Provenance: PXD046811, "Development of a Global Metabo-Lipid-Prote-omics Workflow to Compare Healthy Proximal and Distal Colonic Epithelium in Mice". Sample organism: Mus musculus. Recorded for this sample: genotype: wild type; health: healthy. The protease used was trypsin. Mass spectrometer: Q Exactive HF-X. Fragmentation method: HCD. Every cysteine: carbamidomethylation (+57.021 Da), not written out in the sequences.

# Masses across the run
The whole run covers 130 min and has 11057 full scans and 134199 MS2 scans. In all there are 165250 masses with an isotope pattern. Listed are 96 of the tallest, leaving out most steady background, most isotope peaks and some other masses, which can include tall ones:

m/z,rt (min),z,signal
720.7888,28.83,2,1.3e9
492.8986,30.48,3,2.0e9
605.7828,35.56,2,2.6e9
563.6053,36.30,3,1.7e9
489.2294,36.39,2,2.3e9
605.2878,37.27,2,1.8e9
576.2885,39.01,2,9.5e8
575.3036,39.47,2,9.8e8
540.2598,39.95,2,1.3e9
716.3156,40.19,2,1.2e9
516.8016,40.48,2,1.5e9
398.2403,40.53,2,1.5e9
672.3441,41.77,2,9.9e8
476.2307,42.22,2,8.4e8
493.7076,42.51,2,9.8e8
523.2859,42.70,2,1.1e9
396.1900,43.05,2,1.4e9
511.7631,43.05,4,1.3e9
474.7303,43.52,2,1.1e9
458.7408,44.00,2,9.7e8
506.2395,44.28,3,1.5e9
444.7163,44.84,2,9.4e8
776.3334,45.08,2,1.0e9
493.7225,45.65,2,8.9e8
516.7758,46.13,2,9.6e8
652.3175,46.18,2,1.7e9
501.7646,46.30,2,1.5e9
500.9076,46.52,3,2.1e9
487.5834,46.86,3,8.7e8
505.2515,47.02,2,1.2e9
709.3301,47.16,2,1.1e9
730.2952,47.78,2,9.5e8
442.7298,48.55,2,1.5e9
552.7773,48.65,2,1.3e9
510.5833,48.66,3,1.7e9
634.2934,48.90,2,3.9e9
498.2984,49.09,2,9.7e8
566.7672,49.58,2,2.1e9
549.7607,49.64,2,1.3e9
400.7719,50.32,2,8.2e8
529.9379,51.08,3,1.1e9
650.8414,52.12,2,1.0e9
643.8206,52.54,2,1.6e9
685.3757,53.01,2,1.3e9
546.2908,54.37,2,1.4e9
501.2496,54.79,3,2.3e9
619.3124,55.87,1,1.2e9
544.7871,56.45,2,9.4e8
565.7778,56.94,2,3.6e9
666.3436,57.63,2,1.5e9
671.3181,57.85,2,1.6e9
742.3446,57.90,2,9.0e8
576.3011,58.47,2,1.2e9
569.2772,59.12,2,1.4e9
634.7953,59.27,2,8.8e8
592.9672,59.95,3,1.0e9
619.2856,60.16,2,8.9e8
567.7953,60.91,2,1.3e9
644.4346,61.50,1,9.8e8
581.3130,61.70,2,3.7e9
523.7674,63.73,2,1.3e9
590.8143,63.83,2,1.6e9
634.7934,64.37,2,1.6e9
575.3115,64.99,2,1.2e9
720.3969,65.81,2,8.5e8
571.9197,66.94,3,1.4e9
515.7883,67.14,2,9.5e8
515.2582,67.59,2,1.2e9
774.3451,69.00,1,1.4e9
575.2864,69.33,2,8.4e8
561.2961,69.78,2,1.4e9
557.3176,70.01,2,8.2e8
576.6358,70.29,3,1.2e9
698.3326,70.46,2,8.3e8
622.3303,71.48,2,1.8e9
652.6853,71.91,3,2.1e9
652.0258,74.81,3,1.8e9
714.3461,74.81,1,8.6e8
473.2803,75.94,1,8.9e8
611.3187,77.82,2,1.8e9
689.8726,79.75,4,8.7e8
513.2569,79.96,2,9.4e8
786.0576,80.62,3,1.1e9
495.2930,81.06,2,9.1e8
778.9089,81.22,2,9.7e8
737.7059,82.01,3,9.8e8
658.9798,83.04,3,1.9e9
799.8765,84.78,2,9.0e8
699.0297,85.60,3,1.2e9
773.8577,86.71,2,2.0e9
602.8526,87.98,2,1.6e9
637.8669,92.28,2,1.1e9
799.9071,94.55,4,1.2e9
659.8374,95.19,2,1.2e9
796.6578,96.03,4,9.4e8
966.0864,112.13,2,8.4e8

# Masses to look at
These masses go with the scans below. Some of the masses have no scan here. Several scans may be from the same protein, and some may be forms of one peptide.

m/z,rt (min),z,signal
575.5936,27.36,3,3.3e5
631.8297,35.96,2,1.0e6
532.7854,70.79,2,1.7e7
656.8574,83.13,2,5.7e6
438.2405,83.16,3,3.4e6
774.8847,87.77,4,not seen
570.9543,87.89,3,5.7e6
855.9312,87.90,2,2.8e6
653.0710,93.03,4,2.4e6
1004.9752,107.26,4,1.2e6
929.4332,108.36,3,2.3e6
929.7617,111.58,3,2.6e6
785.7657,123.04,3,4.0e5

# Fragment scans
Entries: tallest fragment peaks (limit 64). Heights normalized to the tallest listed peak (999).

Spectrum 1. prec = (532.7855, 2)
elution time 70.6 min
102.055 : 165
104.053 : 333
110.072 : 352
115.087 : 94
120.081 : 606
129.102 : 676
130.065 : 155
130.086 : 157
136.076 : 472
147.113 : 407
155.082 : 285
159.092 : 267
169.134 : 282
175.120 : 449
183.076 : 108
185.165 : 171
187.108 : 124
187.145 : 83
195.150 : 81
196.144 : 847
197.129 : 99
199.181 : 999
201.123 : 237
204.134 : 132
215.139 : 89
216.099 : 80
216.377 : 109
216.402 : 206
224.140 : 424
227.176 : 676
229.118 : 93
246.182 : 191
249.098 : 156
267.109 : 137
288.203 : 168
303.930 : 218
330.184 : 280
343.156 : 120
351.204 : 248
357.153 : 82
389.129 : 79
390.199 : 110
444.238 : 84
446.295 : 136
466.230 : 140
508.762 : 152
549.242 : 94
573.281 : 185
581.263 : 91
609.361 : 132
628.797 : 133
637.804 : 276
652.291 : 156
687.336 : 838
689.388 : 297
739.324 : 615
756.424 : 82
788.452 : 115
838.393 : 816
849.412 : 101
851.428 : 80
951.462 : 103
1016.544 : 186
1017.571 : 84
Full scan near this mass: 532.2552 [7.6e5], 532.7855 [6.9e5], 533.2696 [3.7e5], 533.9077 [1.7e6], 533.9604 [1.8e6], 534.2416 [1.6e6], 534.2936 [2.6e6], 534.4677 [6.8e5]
Candidates, best first:
1. LLVSADDFGK [99%]
Marked peaks:
102.055 : 165 <?>
104.053 : 333 <?>
110.072 : 352 <?>
115.087 : 94 <?>
120.081 : 606 <imm. F>
129.102 : 676 <y1-H2O>
130.065 : 155 <?>
130.086 : 157 <y1-NH3>
136.076 : 472 <?>
147.113 : 407 <y1>
155.082 : 285 <?>
159.092 : 267 <?>
169.134 : 282 <?>
175.120 : 449 <?>
183.076 : 108 <?>
185.165 : 171 <?>
187.108 : 124 <y2-NH3>
187.145 : 83 <?>
195.150 : 81 <?>
196.144 : 847 <?>
197.129 : 99 <?>
199.181 : 999 <a2>
201.123 : 237 <?>
204.134 : 132 <y2>
215.139 : 89 <?>
216.099 : 80 <?>
216.377 : 109 <?>
216.402 : 206 <?>
224.140 : 424 <?>
227.176 : 676 <b2>
229.118 : 93 <?>
246.182 : 191 <?>
249.098 : 156 <?>
267.109 : 137 <?>
288.203 : 168 <?>
303.930 : 218 <?>
330.184 : 280 <?>
343.156 : 120 <?>
351.204 : 248 <y3>
357.153 : 82 <?>
389.129 : 79 <internal SADD>
390.199 : 110 <?>
444.238 : 84 <?>
446.295 : 136 <?>
466.230 : 140 <y4>
508.762 : 152 <?>
549.242 : 94 <?>
573.281 : 185 <?>
581.263 : 91 <y5>
609.361 : 132 <?>
628.797 : 133 <?>
637.804 : 276 <?>
652.291 : 156 <y6>
687.336 : 838 <?>
689.388 : 297 <?>
739.324 : 615 <y7>
756.424 : 82 <?>
788.452 : 115 <?>
838.393 : 816 <y8>
849.412 : 101 <?>
851.428 : 80 <?>
951.462 : 103 <?>
1016.544 : 186 <?>
1017.571 : 84 <?>

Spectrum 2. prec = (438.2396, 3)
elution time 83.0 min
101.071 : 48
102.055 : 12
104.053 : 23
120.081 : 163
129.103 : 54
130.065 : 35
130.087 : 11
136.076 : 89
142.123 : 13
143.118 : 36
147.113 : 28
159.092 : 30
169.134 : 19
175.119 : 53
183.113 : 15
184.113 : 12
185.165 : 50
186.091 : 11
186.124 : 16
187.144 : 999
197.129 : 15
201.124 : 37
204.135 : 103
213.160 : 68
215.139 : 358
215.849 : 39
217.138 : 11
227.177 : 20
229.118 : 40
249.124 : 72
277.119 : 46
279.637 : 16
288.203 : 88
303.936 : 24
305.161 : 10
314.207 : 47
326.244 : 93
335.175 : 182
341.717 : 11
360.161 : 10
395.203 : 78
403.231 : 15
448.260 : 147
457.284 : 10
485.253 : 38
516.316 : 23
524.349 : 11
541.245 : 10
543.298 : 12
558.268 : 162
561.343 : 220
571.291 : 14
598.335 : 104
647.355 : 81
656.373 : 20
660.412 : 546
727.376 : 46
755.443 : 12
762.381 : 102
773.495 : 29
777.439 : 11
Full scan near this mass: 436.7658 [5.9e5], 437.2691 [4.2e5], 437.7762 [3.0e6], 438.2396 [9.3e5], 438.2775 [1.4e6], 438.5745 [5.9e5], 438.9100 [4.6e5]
Candidates, best first:
1. LKLDWVYGYR [90%]
Marked peaks:
101.071 : 48 <?>
102.055 : 12 <?>
104.053 : 23 <?>
120.081 : 163 <?>
129.103 : 54 <?>
130.065 : 35 <?>
130.087 : 11 <?>
136.076 : 89 <imm. Y>
142.123 : 13 <?>
143.118 : 36 <?>
147.113 : 28 <?>
159.092 : 30 <imm. W>
169.134 : 19 <b3-H2O^2>
175.119 : 53 <y1>
183.113 : 15 <?>
184.113 : 12 <?>
185.165 : 50 <?>
186.091 : 11 <?>
186.124 : 16 <?>
187.144 : 999 <?>
197.129 : 15 <?>
201.124 : 37 <?>
204.135 : 103 <?>
213.160 : 68 <?>
215.139 : 358 <?>
215.849 : 39 <?>
217.138 : 11 <?>
227.177 : 20 <?>
229.118 : 40 <?>
249.124 : 72 <?>
277.119 : 46 <?>
279.637 : 16 <y4^2>
288.203 : 88 <?>
303.936 : 24 <?>
305.161 : 10 <?>
314.207 : 47 <?>
326.244 : 93 <?>
335.175 : 182 <?>
341.717 : 11 <?>
360.161 : 10 <?>
395.203 : 78 <y3>
403.231 : 15 <?>
448.260 : 147 <?>
457.284 : 10 <?>
485.253 : 38 <?>
516.316 : 23 <?>
524.349 : 11 <?>
541.245 : 10 <y4-NH3>
543.298 : 12 <?>
558.268 : 162 <y4>
561.343 : 220 <?>
571.291 : 14 <?>
598.335 : 104 <?>
647.355 : 81 <?>
656.373 : 20 <b5>
660.412 : 546 <?>
727.376 : 46 <?>
755.443 : 12 <b6>
762.381 : 102 <?>
773.495 : 29 <?>
777.439 : 11 <?>
Probably mixed in: TLVLLMGK [z=2] - y1 147.113, y2 204.135, b2 215.139, b3 314.207, y3 335.175, y4 448.260, y5 561.343, y6 660.412, y7 773.495

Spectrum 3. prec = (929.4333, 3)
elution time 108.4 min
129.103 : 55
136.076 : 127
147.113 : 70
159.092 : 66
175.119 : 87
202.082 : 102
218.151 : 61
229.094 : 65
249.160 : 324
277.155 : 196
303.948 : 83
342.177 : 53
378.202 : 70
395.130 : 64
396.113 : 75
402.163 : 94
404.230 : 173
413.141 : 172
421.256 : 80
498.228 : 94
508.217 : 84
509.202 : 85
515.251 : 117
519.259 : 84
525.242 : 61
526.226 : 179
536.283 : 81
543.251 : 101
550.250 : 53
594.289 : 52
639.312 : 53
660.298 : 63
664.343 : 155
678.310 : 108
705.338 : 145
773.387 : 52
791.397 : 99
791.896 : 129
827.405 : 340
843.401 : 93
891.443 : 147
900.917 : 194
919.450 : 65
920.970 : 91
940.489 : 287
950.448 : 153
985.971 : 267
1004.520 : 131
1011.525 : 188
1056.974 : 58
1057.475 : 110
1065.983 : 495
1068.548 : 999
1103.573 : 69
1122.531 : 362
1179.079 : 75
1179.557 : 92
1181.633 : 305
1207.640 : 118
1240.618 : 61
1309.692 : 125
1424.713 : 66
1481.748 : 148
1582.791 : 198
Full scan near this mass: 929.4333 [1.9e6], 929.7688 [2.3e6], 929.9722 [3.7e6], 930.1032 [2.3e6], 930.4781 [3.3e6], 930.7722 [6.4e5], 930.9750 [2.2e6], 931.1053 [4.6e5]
Candidates, best first:
1. SNGGNLLCAVDESNDHVLSVWDWAK [99%]
Marked peaks:
129.103 : 55 <y1-H2O>
136.076 : 127 <?>
147.113 : 70 <y1>
159.092 : 66 <imm. W>
175.119 : 87 <?>
202.082 : 102 <b2>
218.151 : 61 <y2>
229.094 : 65 <internal NGG>
249.160 : 324 <?>
277.155 : 196 <?>
303.948 : 83 <?>
342.177 : 53 <internal GGNL>
378.202 : 70 <?>
395.130 : 64 <?>
396.113 : 75 <?>
402.163 : 94 <?>
404.230 : 173 <y3>
413.141 : 172 <b5-NH3>
421.256 : 80 <?>
498.228 : 94 <?>
508.217 : 84 <?>
509.202 : 85 <?>
515.251 : 117 <?>
519.259 : 84 <y4>
525.242 : 61 <b6-H2O>
526.226 : 179 <b6-NH3>
536.283 : 81 <?>
543.251 : 101 <b6>
550.250 : 53 <?>
594.289 : 52 <?>
639.312 : 53 <b7-NH3>
660.298 : 63 <?>
664.343 : 155 <?>
678.310 : 108 <?>
705.338 : 145 <y5>
773.387 : 52 <?>
791.397 : 99 <?>
791.896 : 129 <?>
827.405 : 340 <?>
843.401 : 93 <y14^2>
891.443 : 147 <y7>
900.917 : 194 <y15^2>
919.450 : 65 <?>
920.970 : 91 <?>
940.489 : 287 <?>
950.448 : 153 <y16^2>
985.971 : 267 <y17^2>
1004.520 : 131 <y8>
1011.525 : 188 <?>
1056.974 : 58 <y18-H2O^2>
1057.475 : 110 <y18-NH3^2>
1065.983 : 495 <y18^2>
1068.548 : 999 <?>
1103.573 : 69 <?>
1122.531 : 362 <y19^2>
1179.079 : 75 <y20^2>
1179.557 : 92 <?>
1181.633 : 305 <?>
1207.640 : 118 <?>
1240.618 : 61 <?>
1309.692 : 125 <?>
1424.713 : 66 <?>
1481.748 : 148 <?>
1582.791 : 198 <?>

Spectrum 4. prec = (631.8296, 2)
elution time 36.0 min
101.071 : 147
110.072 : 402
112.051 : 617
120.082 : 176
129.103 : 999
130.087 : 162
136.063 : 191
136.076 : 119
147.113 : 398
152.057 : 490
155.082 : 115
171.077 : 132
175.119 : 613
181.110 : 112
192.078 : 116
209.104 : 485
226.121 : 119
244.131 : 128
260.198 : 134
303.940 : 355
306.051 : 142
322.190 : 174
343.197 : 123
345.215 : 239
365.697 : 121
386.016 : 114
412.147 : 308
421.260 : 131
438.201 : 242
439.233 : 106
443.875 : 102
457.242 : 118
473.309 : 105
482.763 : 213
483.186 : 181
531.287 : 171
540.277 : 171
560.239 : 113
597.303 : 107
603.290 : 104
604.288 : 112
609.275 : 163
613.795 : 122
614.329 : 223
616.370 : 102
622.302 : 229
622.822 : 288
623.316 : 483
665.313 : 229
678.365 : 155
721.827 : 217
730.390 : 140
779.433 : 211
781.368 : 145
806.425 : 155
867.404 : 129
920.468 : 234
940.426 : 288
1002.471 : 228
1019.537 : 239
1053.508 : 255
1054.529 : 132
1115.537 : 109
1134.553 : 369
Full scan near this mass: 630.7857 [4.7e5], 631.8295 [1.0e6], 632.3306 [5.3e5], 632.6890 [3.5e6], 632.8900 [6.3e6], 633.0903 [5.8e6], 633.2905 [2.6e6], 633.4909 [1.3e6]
Candidates, best first:
1. KDVNQQEFVR [99%]
Marked peaks:
101.071 : 147 <imm. Q>
110.072 : 402 <?>
112.051 : 617 <?>
120.082 : 176 <imm. F>
129.103 : 999 <?>
130.087 : 162 <?>
136.063 : 191 <?>
136.076 : 119 <?>
147.113 : 398 <?>
152.057 : 490 <?>
155.082 : 115 <?>
171.077 : 132 <?>
175.119 : 613 <y1>
181.110 : 112 <?>
192.078 : 116 <?>
209.104 : 485 <?>
226.121 : 119 <b2-H2O>
244.131 : 128 <b2>
260.198 : 134 <?>
303.940 : 355 <?>
306.051 : 142 <?>
322.190 : 174 <?>
343.197 : 123 <b3>
345.215 : 239 <?>
365.697 : 121 <?>
386.016 : 114 <?>
412.147 : 308 <?>
421.260 : 131 <y3>
438.201 : 242 <?>
439.233 : 106 <b4-H2O>
443.875 : 102 <?>
457.242 : 118 <b4>
473.309 : 105 <?>
482.763 : 213 <?>
483.186 : 181 <?>
531.287 : 171 <?>
540.277 : 171 <?>
560.239 : 113 <?>
597.303 : 107 <?>
603.290 : 104 <?>
604.288 : 112 <?>
609.275 : 163 <?>
613.795 : 122 <?>
614.329 : 223 <?>
616.370 : 102 <?>
622.302 : 229 <?>
622.822 : 288 <parent-H2O^2>
623.316 : 483 <parent-NH3^2>
665.313 : 229 <?>
678.365 : 155 <y5>
721.827 : 217 <?>
730.390 : 140 <?>
779.433 : 211 <?>
781.368 : 145 <?>
806.425 : 155 <y6>
867.404 : 129 <?>
920.468 : 234 <y7>
940.426 : 288 <?>
1002.471 : 228 <?>
1019.537 : 239 <y8>
1053.508 : 255 <?>
1054.529 : 132 <?>
1115.537 : 109 <?>
1134.553 : 369 <y9>

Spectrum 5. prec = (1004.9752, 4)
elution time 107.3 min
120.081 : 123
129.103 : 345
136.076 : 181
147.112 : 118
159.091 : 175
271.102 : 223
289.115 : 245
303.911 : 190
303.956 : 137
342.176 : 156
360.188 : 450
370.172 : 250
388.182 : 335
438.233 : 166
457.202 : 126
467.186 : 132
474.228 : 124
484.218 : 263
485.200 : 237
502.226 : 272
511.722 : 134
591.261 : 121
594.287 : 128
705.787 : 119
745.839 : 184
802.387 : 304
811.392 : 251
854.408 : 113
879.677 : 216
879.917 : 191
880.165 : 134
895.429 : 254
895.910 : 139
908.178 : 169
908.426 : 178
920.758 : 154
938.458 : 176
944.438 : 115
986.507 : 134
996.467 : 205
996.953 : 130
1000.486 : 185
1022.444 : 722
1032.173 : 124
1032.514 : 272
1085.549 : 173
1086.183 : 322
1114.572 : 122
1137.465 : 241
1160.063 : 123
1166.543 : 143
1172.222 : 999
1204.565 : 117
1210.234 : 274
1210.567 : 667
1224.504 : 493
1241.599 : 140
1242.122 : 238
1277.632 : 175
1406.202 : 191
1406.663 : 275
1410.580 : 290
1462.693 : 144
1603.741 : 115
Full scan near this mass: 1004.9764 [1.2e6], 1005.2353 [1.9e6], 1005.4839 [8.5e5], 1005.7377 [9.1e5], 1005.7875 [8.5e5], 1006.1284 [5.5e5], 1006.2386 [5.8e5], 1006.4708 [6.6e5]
Candidates, best first:
1. SGSGVNPYCGLIEEAYGLDKIEFLQSHEN(deam)QEIYQK [60%]
2. SGSGVNPYCGLIEEAYGLDKIEFLQSHENQ(deam)EIYQK [10%]
3. SGSGVNPYCGLIEEAYGLDKIEFLQ(deam)SHENQEIYQK [10%]
Marked peaks (top candidate):
120.081 : 123 <imm. F>
129.103 : 345 <y1-H2O>
136.076 : 181 <imm. Y>
147.112 : 118 <y1>
159.091 : 175 <?>
271.102 : 223 <b4-H2O>
289.115 : 245 <b4>
303.911 : 190 <?>
303.956 : 137 <?>
342.176 : 156 <?>
360.188 : 450 <a5>
370.172 : 250 <b5-H2O>
388.182 : 335 <b5>
438.233 : 166 <y3>
457.202 : 126 <?>
467.186 : 132 <?>
474.228 : 124 <a6>
484.218 : 263 <b6-H2O>
485.200 : 237 <b6-NH3>
502.226 : 272 <b6>
511.722 : 134 <?>
591.261 : 121 <internal PYCGL>
594.287 : 128 <?>
705.787 : 119 <?>
745.839 : 184 <?>
802.387 : 304 <?>
811.392 : 251 <?>
854.408 : 113 <?>
879.677 : 216 <?>
879.917 : 191 <?>
880.165 : 134 <?>
895.429 : 254 <?>
895.910 : 139 <?>
908.178 : 169 <?>
908.426 : 178 <?>
920.758 : 154 <?>
938.458 : 176 <?>
944.438 : 115 <?>
986.507 : 134 <?>
996.467 : 205 <?>
996.953 : 130 <?>
1000.486 : 185 <parent-H2O^4>
1022.444 : 722 <?>
1032.173 : 124 <b28^3>
1032.514 : 272 <y26^3>
1085.549 : 173 <?>
1086.183 : 322 <?>
1114.572 : 122 <?>
1137.465 : 241 <?>
1160.063 : 123 <?>
1166.543 : 143 <?>
1172.222 : 999 <?>
1204.565 : 117 <?>
1210.234 : 274 <?>
1210.567 : 667 <y30^3>
1224.504 : 493 <?>
1241.599 : 140 <b23-H2O^2>
1242.122 : 238 <y20^2>
1277.632 : 175 <y21^2>
1406.202 : 191 <?>
1406.663 : 275 <y23^2>
1410.580 : 290 <?>
1462.693 : 144 <?>
1603.741 : 115 <?>

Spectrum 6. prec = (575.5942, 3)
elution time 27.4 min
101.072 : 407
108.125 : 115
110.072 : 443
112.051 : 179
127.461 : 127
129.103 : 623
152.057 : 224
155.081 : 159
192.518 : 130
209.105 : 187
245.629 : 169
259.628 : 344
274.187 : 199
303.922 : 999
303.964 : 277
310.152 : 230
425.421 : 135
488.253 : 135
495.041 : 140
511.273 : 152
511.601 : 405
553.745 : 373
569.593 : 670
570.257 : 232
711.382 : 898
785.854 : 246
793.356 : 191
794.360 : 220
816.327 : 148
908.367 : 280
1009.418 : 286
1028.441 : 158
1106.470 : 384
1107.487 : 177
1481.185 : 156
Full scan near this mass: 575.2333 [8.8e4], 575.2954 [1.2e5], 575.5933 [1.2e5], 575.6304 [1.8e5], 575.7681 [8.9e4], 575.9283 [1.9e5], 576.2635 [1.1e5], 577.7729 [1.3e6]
Candidates, best first:
1. HAATHTPTDCTEEVR [99%]
Marked peaks:
101.072 : 407 <?>
108.125 : 115 <?>
110.072 : 443 <imm. H>
112.051 : 179 <?>
127.461 : 127 <?>
129.103 : 623 <?>
152.057 : 224 <?>
155.081 : 159 <?>
192.518 : 130 <?>
209.105 : 187 <b2>
245.629 : 169 <?>
259.628 : 344 <b5^2>
274.187 : 199 <y2>
303.922 : 999 <?>
303.964 : 277 <?>
310.152 : 230 <b6^2>
425.421 : 135 <?>
488.253 : 135 <?>
495.041 : 140 <?>
511.273 : 152 <?>
511.601 : 405 <?>
553.745 : 373 <y9^2>
569.593 : 670 <parent-H2O^3>
570.257 : 232 <?>
711.382 : 898 <?>
785.854 : 246 <y14-NH3^2>
793.356 : 191 <y6>
794.360 : 220 <y14^2>
816.327 : 148 <?>
908.367 : 280 <y7>
1009.418 : 286 <y8>
1028.441 : 158 <?>
1106.470 : 384 <y9>
1107.487 : 177 <?>
1481.185 : 156 <?>

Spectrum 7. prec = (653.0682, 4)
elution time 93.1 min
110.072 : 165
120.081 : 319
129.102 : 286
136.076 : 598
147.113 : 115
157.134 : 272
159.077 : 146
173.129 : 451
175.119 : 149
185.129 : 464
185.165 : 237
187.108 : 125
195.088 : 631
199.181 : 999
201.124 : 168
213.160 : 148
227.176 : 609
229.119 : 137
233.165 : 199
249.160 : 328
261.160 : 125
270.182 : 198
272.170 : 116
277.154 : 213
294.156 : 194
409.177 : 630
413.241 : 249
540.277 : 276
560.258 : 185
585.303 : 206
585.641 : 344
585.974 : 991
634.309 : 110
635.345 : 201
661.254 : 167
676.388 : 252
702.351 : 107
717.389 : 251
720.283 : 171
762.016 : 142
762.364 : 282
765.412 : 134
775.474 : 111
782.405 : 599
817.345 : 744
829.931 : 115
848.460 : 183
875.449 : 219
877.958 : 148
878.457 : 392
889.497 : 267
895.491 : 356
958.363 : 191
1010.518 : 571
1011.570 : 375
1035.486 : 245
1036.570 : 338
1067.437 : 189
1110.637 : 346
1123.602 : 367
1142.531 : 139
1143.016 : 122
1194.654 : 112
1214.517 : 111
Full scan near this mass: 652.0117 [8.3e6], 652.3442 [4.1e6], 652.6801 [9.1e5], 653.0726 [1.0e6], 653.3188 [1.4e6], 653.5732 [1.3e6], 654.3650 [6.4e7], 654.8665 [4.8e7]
Candidates, best first:
1. LLVSADDFGKVHLFSYPCCQPR [90%]
Marked peaks:
110.072 : 165 <imm. H>
120.081 : 319 <imm. F>
129.102 : 286 <?>
136.076 : 598 <imm. Y>
147.113 : 115 <?>
157.134 : 272 <?>
159.077 : 146 <?>
173.129 : 451 <?>
175.119 : 149 <y1>
185.129 : 464 <?>
185.165 : 237 <?>
187.108 : 125 <?>
195.088 : 631 <?>
199.181 : 999 <a2>
201.124 : 168 <?>
213.160 : 148 <?>
227.176 : 609 <b2>
229.119 : 137 <?>
233.165 : 199 <?>
249.160 : 328 <?>
261.160 : 125 <?>
270.182 : 198 <?>
272.170 : 116 <y2>
277.154 : 213 <?>
294.156 : 194 <?>
409.177 : 630 <y6^2>
413.241 : 249 <?>
540.277 : 276 <?>
560.258 : 185 <y4>
585.303 : 206 <?>
585.641 : 344 <?>
585.974 : 991 <?>
634.309 : 110 <?>
635.345 : 201 <?>
661.254 : 167 <?>
676.388 : 252 <?>
702.351 : 107 <?>
717.389 : 251 <?>
720.283 : 171 <y5>
762.016 : 142 <y19^3>
762.364 : 282 <?>
765.412 : 134 <?>
775.474 : 111 <?>
782.405 : 599 <?>
817.345 : 744 <y6>
829.931 : 115 <?>
848.460 : 183 <?>
875.449 : 219 <?>
877.958 : 148 <?>
878.457 : 392 <?>
889.497 : 267 <?>
895.491 : 356 <?>
958.363 : 191 <?>
1010.518 : 571 <?>
1011.570 : 375 <?>
1035.486 : 245 <?>
1036.570 : 338 <?>
1067.437 : 189 <y8>
1110.637 : 346 <?>
1123.602 : 367 <?>
1142.531 : 139 <y19^2>
1143.016 : 122 <?>
1194.654 : 112 <?>
1214.517 : 111 <y9>
Probably mixed in: GVIFNVTTVDLK [z=2] - y1 147.113, b3 270.182, y6 676.388, y8 889.497, y9 1036.570

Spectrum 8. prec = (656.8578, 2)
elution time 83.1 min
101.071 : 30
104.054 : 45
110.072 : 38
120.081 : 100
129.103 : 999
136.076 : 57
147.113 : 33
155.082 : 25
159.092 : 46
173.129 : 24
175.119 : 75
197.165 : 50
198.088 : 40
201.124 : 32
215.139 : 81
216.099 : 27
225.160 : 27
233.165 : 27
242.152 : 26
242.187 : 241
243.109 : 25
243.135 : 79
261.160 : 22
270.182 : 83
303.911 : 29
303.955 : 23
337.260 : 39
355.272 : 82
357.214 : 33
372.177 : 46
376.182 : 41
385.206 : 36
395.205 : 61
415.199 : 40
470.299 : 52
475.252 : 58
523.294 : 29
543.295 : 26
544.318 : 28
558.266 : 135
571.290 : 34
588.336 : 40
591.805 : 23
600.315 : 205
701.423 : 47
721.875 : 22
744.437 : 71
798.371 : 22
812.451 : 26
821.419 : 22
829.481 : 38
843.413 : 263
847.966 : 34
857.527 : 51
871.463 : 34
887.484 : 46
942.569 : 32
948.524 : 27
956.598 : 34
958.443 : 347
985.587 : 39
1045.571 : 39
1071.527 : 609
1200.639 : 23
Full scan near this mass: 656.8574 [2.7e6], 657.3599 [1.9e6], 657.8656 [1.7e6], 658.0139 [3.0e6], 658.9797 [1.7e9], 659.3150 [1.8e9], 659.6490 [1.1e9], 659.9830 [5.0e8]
Same neutral mass as scan 2, in a different charge state and at about the same time. Shared peaks include that scan's y1, y3 and y4.
Candidates, best first:
1. LKLDWVYGYR [99%]
Marked peaks:
101.071 : 30 <?>
104.054 : 45 <?>
110.072 : 38 <?>
120.081 : 100 <?>
129.103 : 999 <?>
136.076 : 57 <imm. Y>
147.113 : 33 <?>
155.082 : 25 <?>
159.092 : 46 <imm. W>
173.129 : 24 <?>
175.119 : 75 <y1>
197.165 : 50 <?>
198.088 : 40 <?>
201.124 : 32 <?>
215.139 : 81 <?>
216.099 : 27 <?>
225.160 : 27 <b2-NH3>
233.165 : 27 <?>
242.152 : 26 <?>
242.187 : 241 <b2>
243.109 : 25 <?>
243.135 : 79 <?>
261.160 : 22 <?>
270.182 : 83 <?>
303.911 : 29 <?>
303.955 : 23 <?>
337.260 : 39 <b3-H2O>
355.272 : 82 <b3>
357.214 : 33 <internal KLD>
372.177 : 46 <?>
376.182 : 41 <?>
385.206 : 36 <?>
395.205 : 61 <y3>
415.199 : 40 <internal LDW>
470.299 : 52 <b4>
475.252 : 58 <?>
523.294 : 29 <?>
543.295 : 26 <internal KLDW>
544.318 : 28 <?>
558.266 : 135 <y4>
571.290 : 34 <?>
588.336 : 40 <?>
591.805 : 23 <y9-NH3^2>
600.315 : 205 <y9^2>
701.423 : 47 <?>
721.875 : 22 <?>
744.437 : 71 <?>
798.371 : 22 <?>
812.451 : 26 <?>
821.419 : 22 <?>
829.481 : 38 <?>
843.413 : 263 <y6>
847.966 : 34 <?>
857.527 : 51 <?>
871.463 : 34 <?>
887.484 : 46 <?>
942.569 : 32 <?>
948.524 : 27 <?>
956.598 : 34 <?>
958.443 : 347 <y7>
985.587 : 39 <?>
1045.571 : 39 <?>
1071.527 : 609 <y8>
1200.639 : 23 <?>
Probably mixed in: GSALQLQLSQLR [z=2] - b3 216.099, y6 744.437, y7 857.527, y8 985.587

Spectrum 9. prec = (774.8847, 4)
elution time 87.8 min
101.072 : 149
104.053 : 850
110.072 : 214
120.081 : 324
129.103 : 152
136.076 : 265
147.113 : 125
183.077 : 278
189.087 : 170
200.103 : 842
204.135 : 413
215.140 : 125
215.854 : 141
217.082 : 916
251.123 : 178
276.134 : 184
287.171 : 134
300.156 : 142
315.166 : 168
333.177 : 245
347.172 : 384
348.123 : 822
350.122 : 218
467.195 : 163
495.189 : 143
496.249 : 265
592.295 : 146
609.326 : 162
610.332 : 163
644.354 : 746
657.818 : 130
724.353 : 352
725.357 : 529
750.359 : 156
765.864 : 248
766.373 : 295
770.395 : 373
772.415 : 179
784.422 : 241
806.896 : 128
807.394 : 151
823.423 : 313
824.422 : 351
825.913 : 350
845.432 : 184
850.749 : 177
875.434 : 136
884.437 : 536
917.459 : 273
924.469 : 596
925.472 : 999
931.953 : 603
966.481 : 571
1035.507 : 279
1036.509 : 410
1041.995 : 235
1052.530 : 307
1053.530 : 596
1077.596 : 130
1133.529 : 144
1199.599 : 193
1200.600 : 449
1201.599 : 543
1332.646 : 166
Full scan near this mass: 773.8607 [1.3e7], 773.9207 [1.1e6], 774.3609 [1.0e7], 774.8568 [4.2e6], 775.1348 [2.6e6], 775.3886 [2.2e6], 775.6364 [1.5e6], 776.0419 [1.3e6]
Candidates, best first:
1. AQFVTCGQDKLVHLWSSETHQPVWSR [90%]
Marked peaks:
101.072 : 149 <imm. Q>
104.053 : 850 <?>
110.072 : 214 <imm. H>
120.081 : 324 <imm. F>
129.103 : 152 <?>
136.076 : 265 <?>
147.113 : 125 <?>
183.077 : 278 <b2-NH3>
189.087 : 170 <?>
200.103 : 842 <b2>
204.135 : 413 <?>
215.140 : 125 <?>
215.854 : 141 <?>
217.082 : 916 <?>
251.123 : 178 <?>
276.134 : 184 <?>
287.171 : 134 <?>
300.156 : 142 <?>
315.166 : 168 <?>
333.177 : 245 <?>
347.172 : 384 <b3>
348.123 : 822 <?>
350.122 : 218 <?>
467.195 : 163 <?>
495.189 : 143 <?>
496.249 : 265 <?>
592.295 : 146 <?>
609.326 : 162 <?>
610.332 : 163 <?>
644.354 : 746 <y5>
657.818 : 130 <?>
724.353 : 352 <?>
725.357 : 529 <?>
750.359 : 156 <y12^2>
765.864 : 248 <?>
766.373 : 295 <?>
770.395 : 373 <?>
772.415 : 179 <y6>
784.422 : 241 <?>
806.896 : 128 <y13^2>
807.394 : 151 <y13^2+i>
823.423 : 313 <?>
824.422 : 351 <?>
825.913 : 350 <?>
845.432 : 184 <?>
850.749 : 177 <b22^3>
875.434 : 136 <y14^2>
884.437 : 536 <y22^3>
917.459 : 273 <y23^3>
924.469 : 596 <?>
925.472 : 999 <?>
931.953 : 603 <?>
966.481 : 571 <y24^3>
1035.507 : 279 <?>
1036.509 : 410 <?>
1041.995 : 235 <?>
1052.530 : 307 <?>
1053.530 : 596 <?>
1077.596 : 130 <?>
1133.529 : 144 <?>
1199.599 : 193 <?>
1200.600 : 449 <?>
1201.599 : 543 <?>
1332.646 : 166 <?>
Probably mixed in: TDMFQTVDLYEGK [z=2] - y1 147.113, y2 204.135, b2 217.082, y3 333.177, b3 348.123, y5 609.326, y6 724.353, y7 823.423, y8 924.469, y9 1052.530, y10 1199.599

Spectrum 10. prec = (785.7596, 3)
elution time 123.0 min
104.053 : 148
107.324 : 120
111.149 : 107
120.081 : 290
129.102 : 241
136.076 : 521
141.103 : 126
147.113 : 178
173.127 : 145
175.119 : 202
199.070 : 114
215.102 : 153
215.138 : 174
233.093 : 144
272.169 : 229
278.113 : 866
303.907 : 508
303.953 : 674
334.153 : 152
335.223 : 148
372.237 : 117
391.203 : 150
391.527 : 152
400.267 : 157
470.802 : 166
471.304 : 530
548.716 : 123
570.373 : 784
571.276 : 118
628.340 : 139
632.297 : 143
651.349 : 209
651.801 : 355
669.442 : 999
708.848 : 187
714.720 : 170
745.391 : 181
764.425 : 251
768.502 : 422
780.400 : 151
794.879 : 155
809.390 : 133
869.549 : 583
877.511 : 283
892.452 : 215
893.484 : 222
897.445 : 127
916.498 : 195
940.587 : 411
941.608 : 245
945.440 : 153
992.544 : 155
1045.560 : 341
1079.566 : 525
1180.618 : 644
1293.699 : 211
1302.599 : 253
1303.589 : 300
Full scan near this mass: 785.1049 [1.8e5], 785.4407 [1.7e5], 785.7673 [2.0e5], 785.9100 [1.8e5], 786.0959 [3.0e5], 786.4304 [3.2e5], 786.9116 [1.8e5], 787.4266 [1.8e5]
Candidates, best first:
1. VDGDALMKDVEEIATVVVAKPR [99%]
Marked peaks:
104.053 : 148 <imm. M>
107.324 : 120 <?>
111.149 : 107 <?>
120.081 : 290 <?>
129.102 : 241 <?>
136.076 : 521 <?>
141.103 : 126 <?>
147.113 : 178 <?>
173.127 : 145 <?>
175.119 : 202 <y1>
199.070 : 114 <?>
215.102 : 153 <b2>
215.138 : 174 <?>
233.093 : 144 <?>
272.169 : 229 <y2>
278.113 : 866 <?>
303.907 : 508 <?>
303.953 : 674 <?>
334.153 : 152 <?>
335.223 : 148 <y6^2>
372.237 : 117 <?>
391.203 : 150 <?>
391.527 : 152 <?>
400.267 : 157 <y3>
470.802 : 166 <y9^2>
471.304 : 530 <y4>
548.716 : 123 <?>
570.373 : 784 <y5>
571.276 : 118 <b6>
628.340 : 139 <?>
632.297 : 143 <?>
651.349 : 209 <?>
651.801 : 355 <b12^2>
669.442 : 999 <y6>
708.848 : 187 <?>
714.720 : 170 <?>
745.391 : 181 <?>
764.425 : 251 <?>
768.502 : 422 <y7>
780.400 : 151 <?>
794.879 : 155 <?>
809.390 : 133 <?>
869.549 : 583 <y8>
877.511 : 283 <?>
892.452 : 215 <?>
893.484 : 222 <?>
897.445 : 127 <?>
916.498 : 195 <?>
940.587 : 411 <y9>
941.608 : 245 <?>
945.440 : 153 <b9>
992.544 : 155 <?>
1045.560 : 341 <?>
1079.566 : 525 <?>
1180.618 : 644 <?>
1293.699 : 211 <?>
1302.599 : 253 <b12>
1303.589 : 300 <?>

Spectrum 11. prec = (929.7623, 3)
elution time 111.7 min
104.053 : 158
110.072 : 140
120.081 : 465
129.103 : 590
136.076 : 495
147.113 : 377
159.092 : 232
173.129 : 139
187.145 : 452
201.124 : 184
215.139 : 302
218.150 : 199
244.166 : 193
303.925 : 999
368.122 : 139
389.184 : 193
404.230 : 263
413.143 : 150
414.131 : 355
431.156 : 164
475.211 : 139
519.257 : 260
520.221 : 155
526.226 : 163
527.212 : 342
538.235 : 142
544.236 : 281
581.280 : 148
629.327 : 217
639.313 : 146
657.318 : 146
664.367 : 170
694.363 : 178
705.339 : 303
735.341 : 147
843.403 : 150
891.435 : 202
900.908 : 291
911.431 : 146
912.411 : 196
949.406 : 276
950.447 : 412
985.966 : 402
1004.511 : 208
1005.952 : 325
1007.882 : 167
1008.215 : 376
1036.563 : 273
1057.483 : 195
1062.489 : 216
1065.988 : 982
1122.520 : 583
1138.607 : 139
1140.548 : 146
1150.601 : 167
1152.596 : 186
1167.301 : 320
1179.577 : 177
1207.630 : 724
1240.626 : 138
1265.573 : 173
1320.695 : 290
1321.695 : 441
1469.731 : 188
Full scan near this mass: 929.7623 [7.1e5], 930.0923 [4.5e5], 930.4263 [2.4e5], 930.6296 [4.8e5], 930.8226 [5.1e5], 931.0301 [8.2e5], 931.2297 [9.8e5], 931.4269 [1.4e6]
Relative to scan 3, this peptide measures about 0.99 Da heavier. Recurring here: that scan's y7, y8, y14^2, y15^2, y16^2, y17^2, y18^2 and y19^2. Moved by the same mass: scan 3's b6 to 544.236.
Candidates, best first:
1. SN(deam)GGNLLCAVDESNDHVLSVWDWAK [95%]
Marked peaks:
104.053 : 158 <?>
110.072 : 140 <imm. H>
120.081 : 465 <?>
129.103 : 590 <y1-H2O>
136.076 : 495 <?>
147.113 : 377 <y1>
159.092 : 232 <imm. W>
173.129 : 139 <?>
187.145 : 452 <?>
201.124 : 184 <y2-NH3>
215.139 : 302 <?>
218.150 : 199 <y2>
244.166 : 193 <?>
303.925 : 999 <?>
368.122 : 139 <?>
389.184 : 193 <?>
404.230 : 263 <y3>
413.143 : 150 <b5-H2O>
414.131 : 355 <b5-NH3>
431.156 : 164 <b5>
475.211 : 139 <?>
519.257 : 260 <y4>
520.221 : 155 <?>
526.226 : 163 <b6-H2O>
527.212 : 342 <b6-NH3>
538.235 : 142 <?>
544.236 : 281 <b6>
581.280 : 148 <?>
629.327 : 217 <a7>
639.313 : 146 <b7-H2O>
657.318 : 146 <b7>
664.367 : 170 <?>
694.363 : 178 <?>
705.339 : 303 <y5>
735.341 : 147 <?>
843.403 : 150 <y14^2>
891.435 : 202 <y7>
900.908 : 291 <y15^2>
911.431 : 146 <?>
912.411 : 196 <?>
949.406 : 276 <?>
950.447 : 412 <y16^2>
985.966 : 402 <y17^2>
1004.511 : 208 <y8>
1005.952 : 325 <?>
1007.882 : 167 <?>
1008.215 : 376 <?>
1036.563 : 273 <?>
1057.483 : 195 <y18-NH3^2>
1062.489 : 216 <?>
1065.988 : 982 <y18^2>
1122.520 : 583 <y19^2>
1138.607 : 139 <?>
1140.548 : 146 <?>
1150.601 : 167 <?>
1152.596 : 186 <?>
1167.301 : 320 <?>
1179.577 : 177 <?>
1207.630 : 724 <?>
1240.626 : 138 <y10>
1265.573 : 173 <?>
1320.695 : 290 <?>
1321.695 : 441 <?>
1469.731 : 188 <y12>

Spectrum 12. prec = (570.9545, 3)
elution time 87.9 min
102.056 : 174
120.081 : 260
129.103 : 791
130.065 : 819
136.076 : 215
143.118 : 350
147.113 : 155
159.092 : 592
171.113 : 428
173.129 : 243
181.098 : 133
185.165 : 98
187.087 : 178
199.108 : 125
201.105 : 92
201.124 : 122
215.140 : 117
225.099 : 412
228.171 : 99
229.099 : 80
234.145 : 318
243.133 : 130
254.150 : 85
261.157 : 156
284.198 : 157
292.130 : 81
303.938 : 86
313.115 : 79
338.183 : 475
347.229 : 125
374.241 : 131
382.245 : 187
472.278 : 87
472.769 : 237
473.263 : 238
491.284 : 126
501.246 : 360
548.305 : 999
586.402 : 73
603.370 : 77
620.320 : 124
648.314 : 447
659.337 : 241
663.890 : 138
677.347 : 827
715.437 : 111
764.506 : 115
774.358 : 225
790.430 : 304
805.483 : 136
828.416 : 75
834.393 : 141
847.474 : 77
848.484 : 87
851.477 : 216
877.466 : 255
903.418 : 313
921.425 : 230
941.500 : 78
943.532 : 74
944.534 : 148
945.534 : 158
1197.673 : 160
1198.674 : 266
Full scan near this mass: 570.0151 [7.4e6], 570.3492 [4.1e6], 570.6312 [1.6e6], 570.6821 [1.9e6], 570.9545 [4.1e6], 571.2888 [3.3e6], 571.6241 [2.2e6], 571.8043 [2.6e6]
Candidates, best first:
1. SHIYFWSLEGGSLSK [99%]
Marked peaks:
102.056 : 174 <imm. E>
120.081 : 260 <imm. F>
129.103 : 791 <y1-H2O>
130.065 : 819 <?>
136.076 : 215 <imm. Y>
143.118 : 350 <?>
147.113 : 155 <y1>
159.092 : 592 <imm. W>
171.113 : 428 <?>
173.129 : 243 <internal SL-CO>
181.098 : 133 <?>
185.165 : 98 <?>
187.087 : 178 <?>
199.108 : 125 <?>
201.105 : 92 <?>
201.124 : 122 <internal SL>
215.140 : 117 <internal LE-CO>
225.099 : 412 <b2>
228.171 : 99 <?>
229.099 : 80 <?>
234.145 : 318 <y2>
243.133 : 130 <internal LE>
254.150 : 85 <?>
261.157 : 156 <?>
284.198 : 157 <?>
292.130 : 81 <?>
303.938 : 86 <?>
313.115 : 79 <?>
338.183 : 475 <b3>
347.229 : 125 <y3>
374.241 : 131 <?>
382.245 : 187 <?>
472.278 : 87 <?>
472.769 : 237 <?>
473.263 : 238 <?>
491.284 : 126 <y5>
501.246 : 360 <b4>
548.305 : 999 <y6>
586.402 : 73 <?>
603.370 : 77 <?>
620.320 : 124 <a5>
648.314 : 447 <b5>
659.337 : 241 <y7-H2O>
663.890 : 138 <?>
677.347 : 827 <y7>
715.437 : 111 <?>
764.506 : 115 <?>
774.358 : 225 <?>
790.430 : 304 <y8>
805.483 : 136 <?>
828.416 : 75 <?>
834.393 : 141 <b6>
847.474 : 77 <?>
848.484 : 87 <?>
851.477 : 216 <?>
877.466 : 255 <y9>
903.418 : 313 <b7-H2O>
921.425 : 230 <b7>
941.500 : 78 <?>
943.532 : 74 <?>
944.534 : 148 <?>
945.534 : 158 <?>
1197.673 : 160 <?>
1198.674 : 266 <?>
Probably mixed in: VAIVKPGVPMEIVLNK [z=3] - b2 171.113, y2 261.157, b3 284.198, y3 374.241, y6 715.437, b8 764.506, y8 943.532

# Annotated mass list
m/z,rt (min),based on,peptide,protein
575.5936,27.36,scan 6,HAATHTPTDCTEEVR,Znf668
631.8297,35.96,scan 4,KDVNQQEFVR,Rps19
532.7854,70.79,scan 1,LLVSADDFGK,Eml2
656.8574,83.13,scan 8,LKLDWVYGYR,Eml2
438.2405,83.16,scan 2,LKLDWVYGYR,Eml2
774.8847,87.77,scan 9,AQFVTCGQDKLVHLWSSETHQPVWSR,Eml2
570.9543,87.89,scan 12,SHIYFWSLEGGSLSK,Eml2
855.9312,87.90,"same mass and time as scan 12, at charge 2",SHIYFWSLEGGSLSK,Eml2
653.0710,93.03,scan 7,LLVSADDFGKVHLFSYPCCQPR,Eml2
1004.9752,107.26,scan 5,SGSGVNPYCGLIEEAYGLDKIEFLQSHEN(deam)QEIYQK (site uncertain),Kpna6
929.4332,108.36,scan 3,SNGGNLLCAVDESNDHVLSVWDWAK,Eml2
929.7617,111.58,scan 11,SN(deam)GGNLLCAVDESNDHVLSVWDWAK,Eml2
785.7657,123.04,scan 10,VDGDALMKDVEEIATVVVAKPR,Llph

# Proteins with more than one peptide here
- Scans 1, 2, 3, 7, 8, 9, 11 and 12: 6 peptides of Echinoderm microtubule-associated protein-like 2 (Eml2, Q7TNG5). These scans cover residues 55-64, 170-194, 227-241, 390-415 and 587-608 of its 649 residues.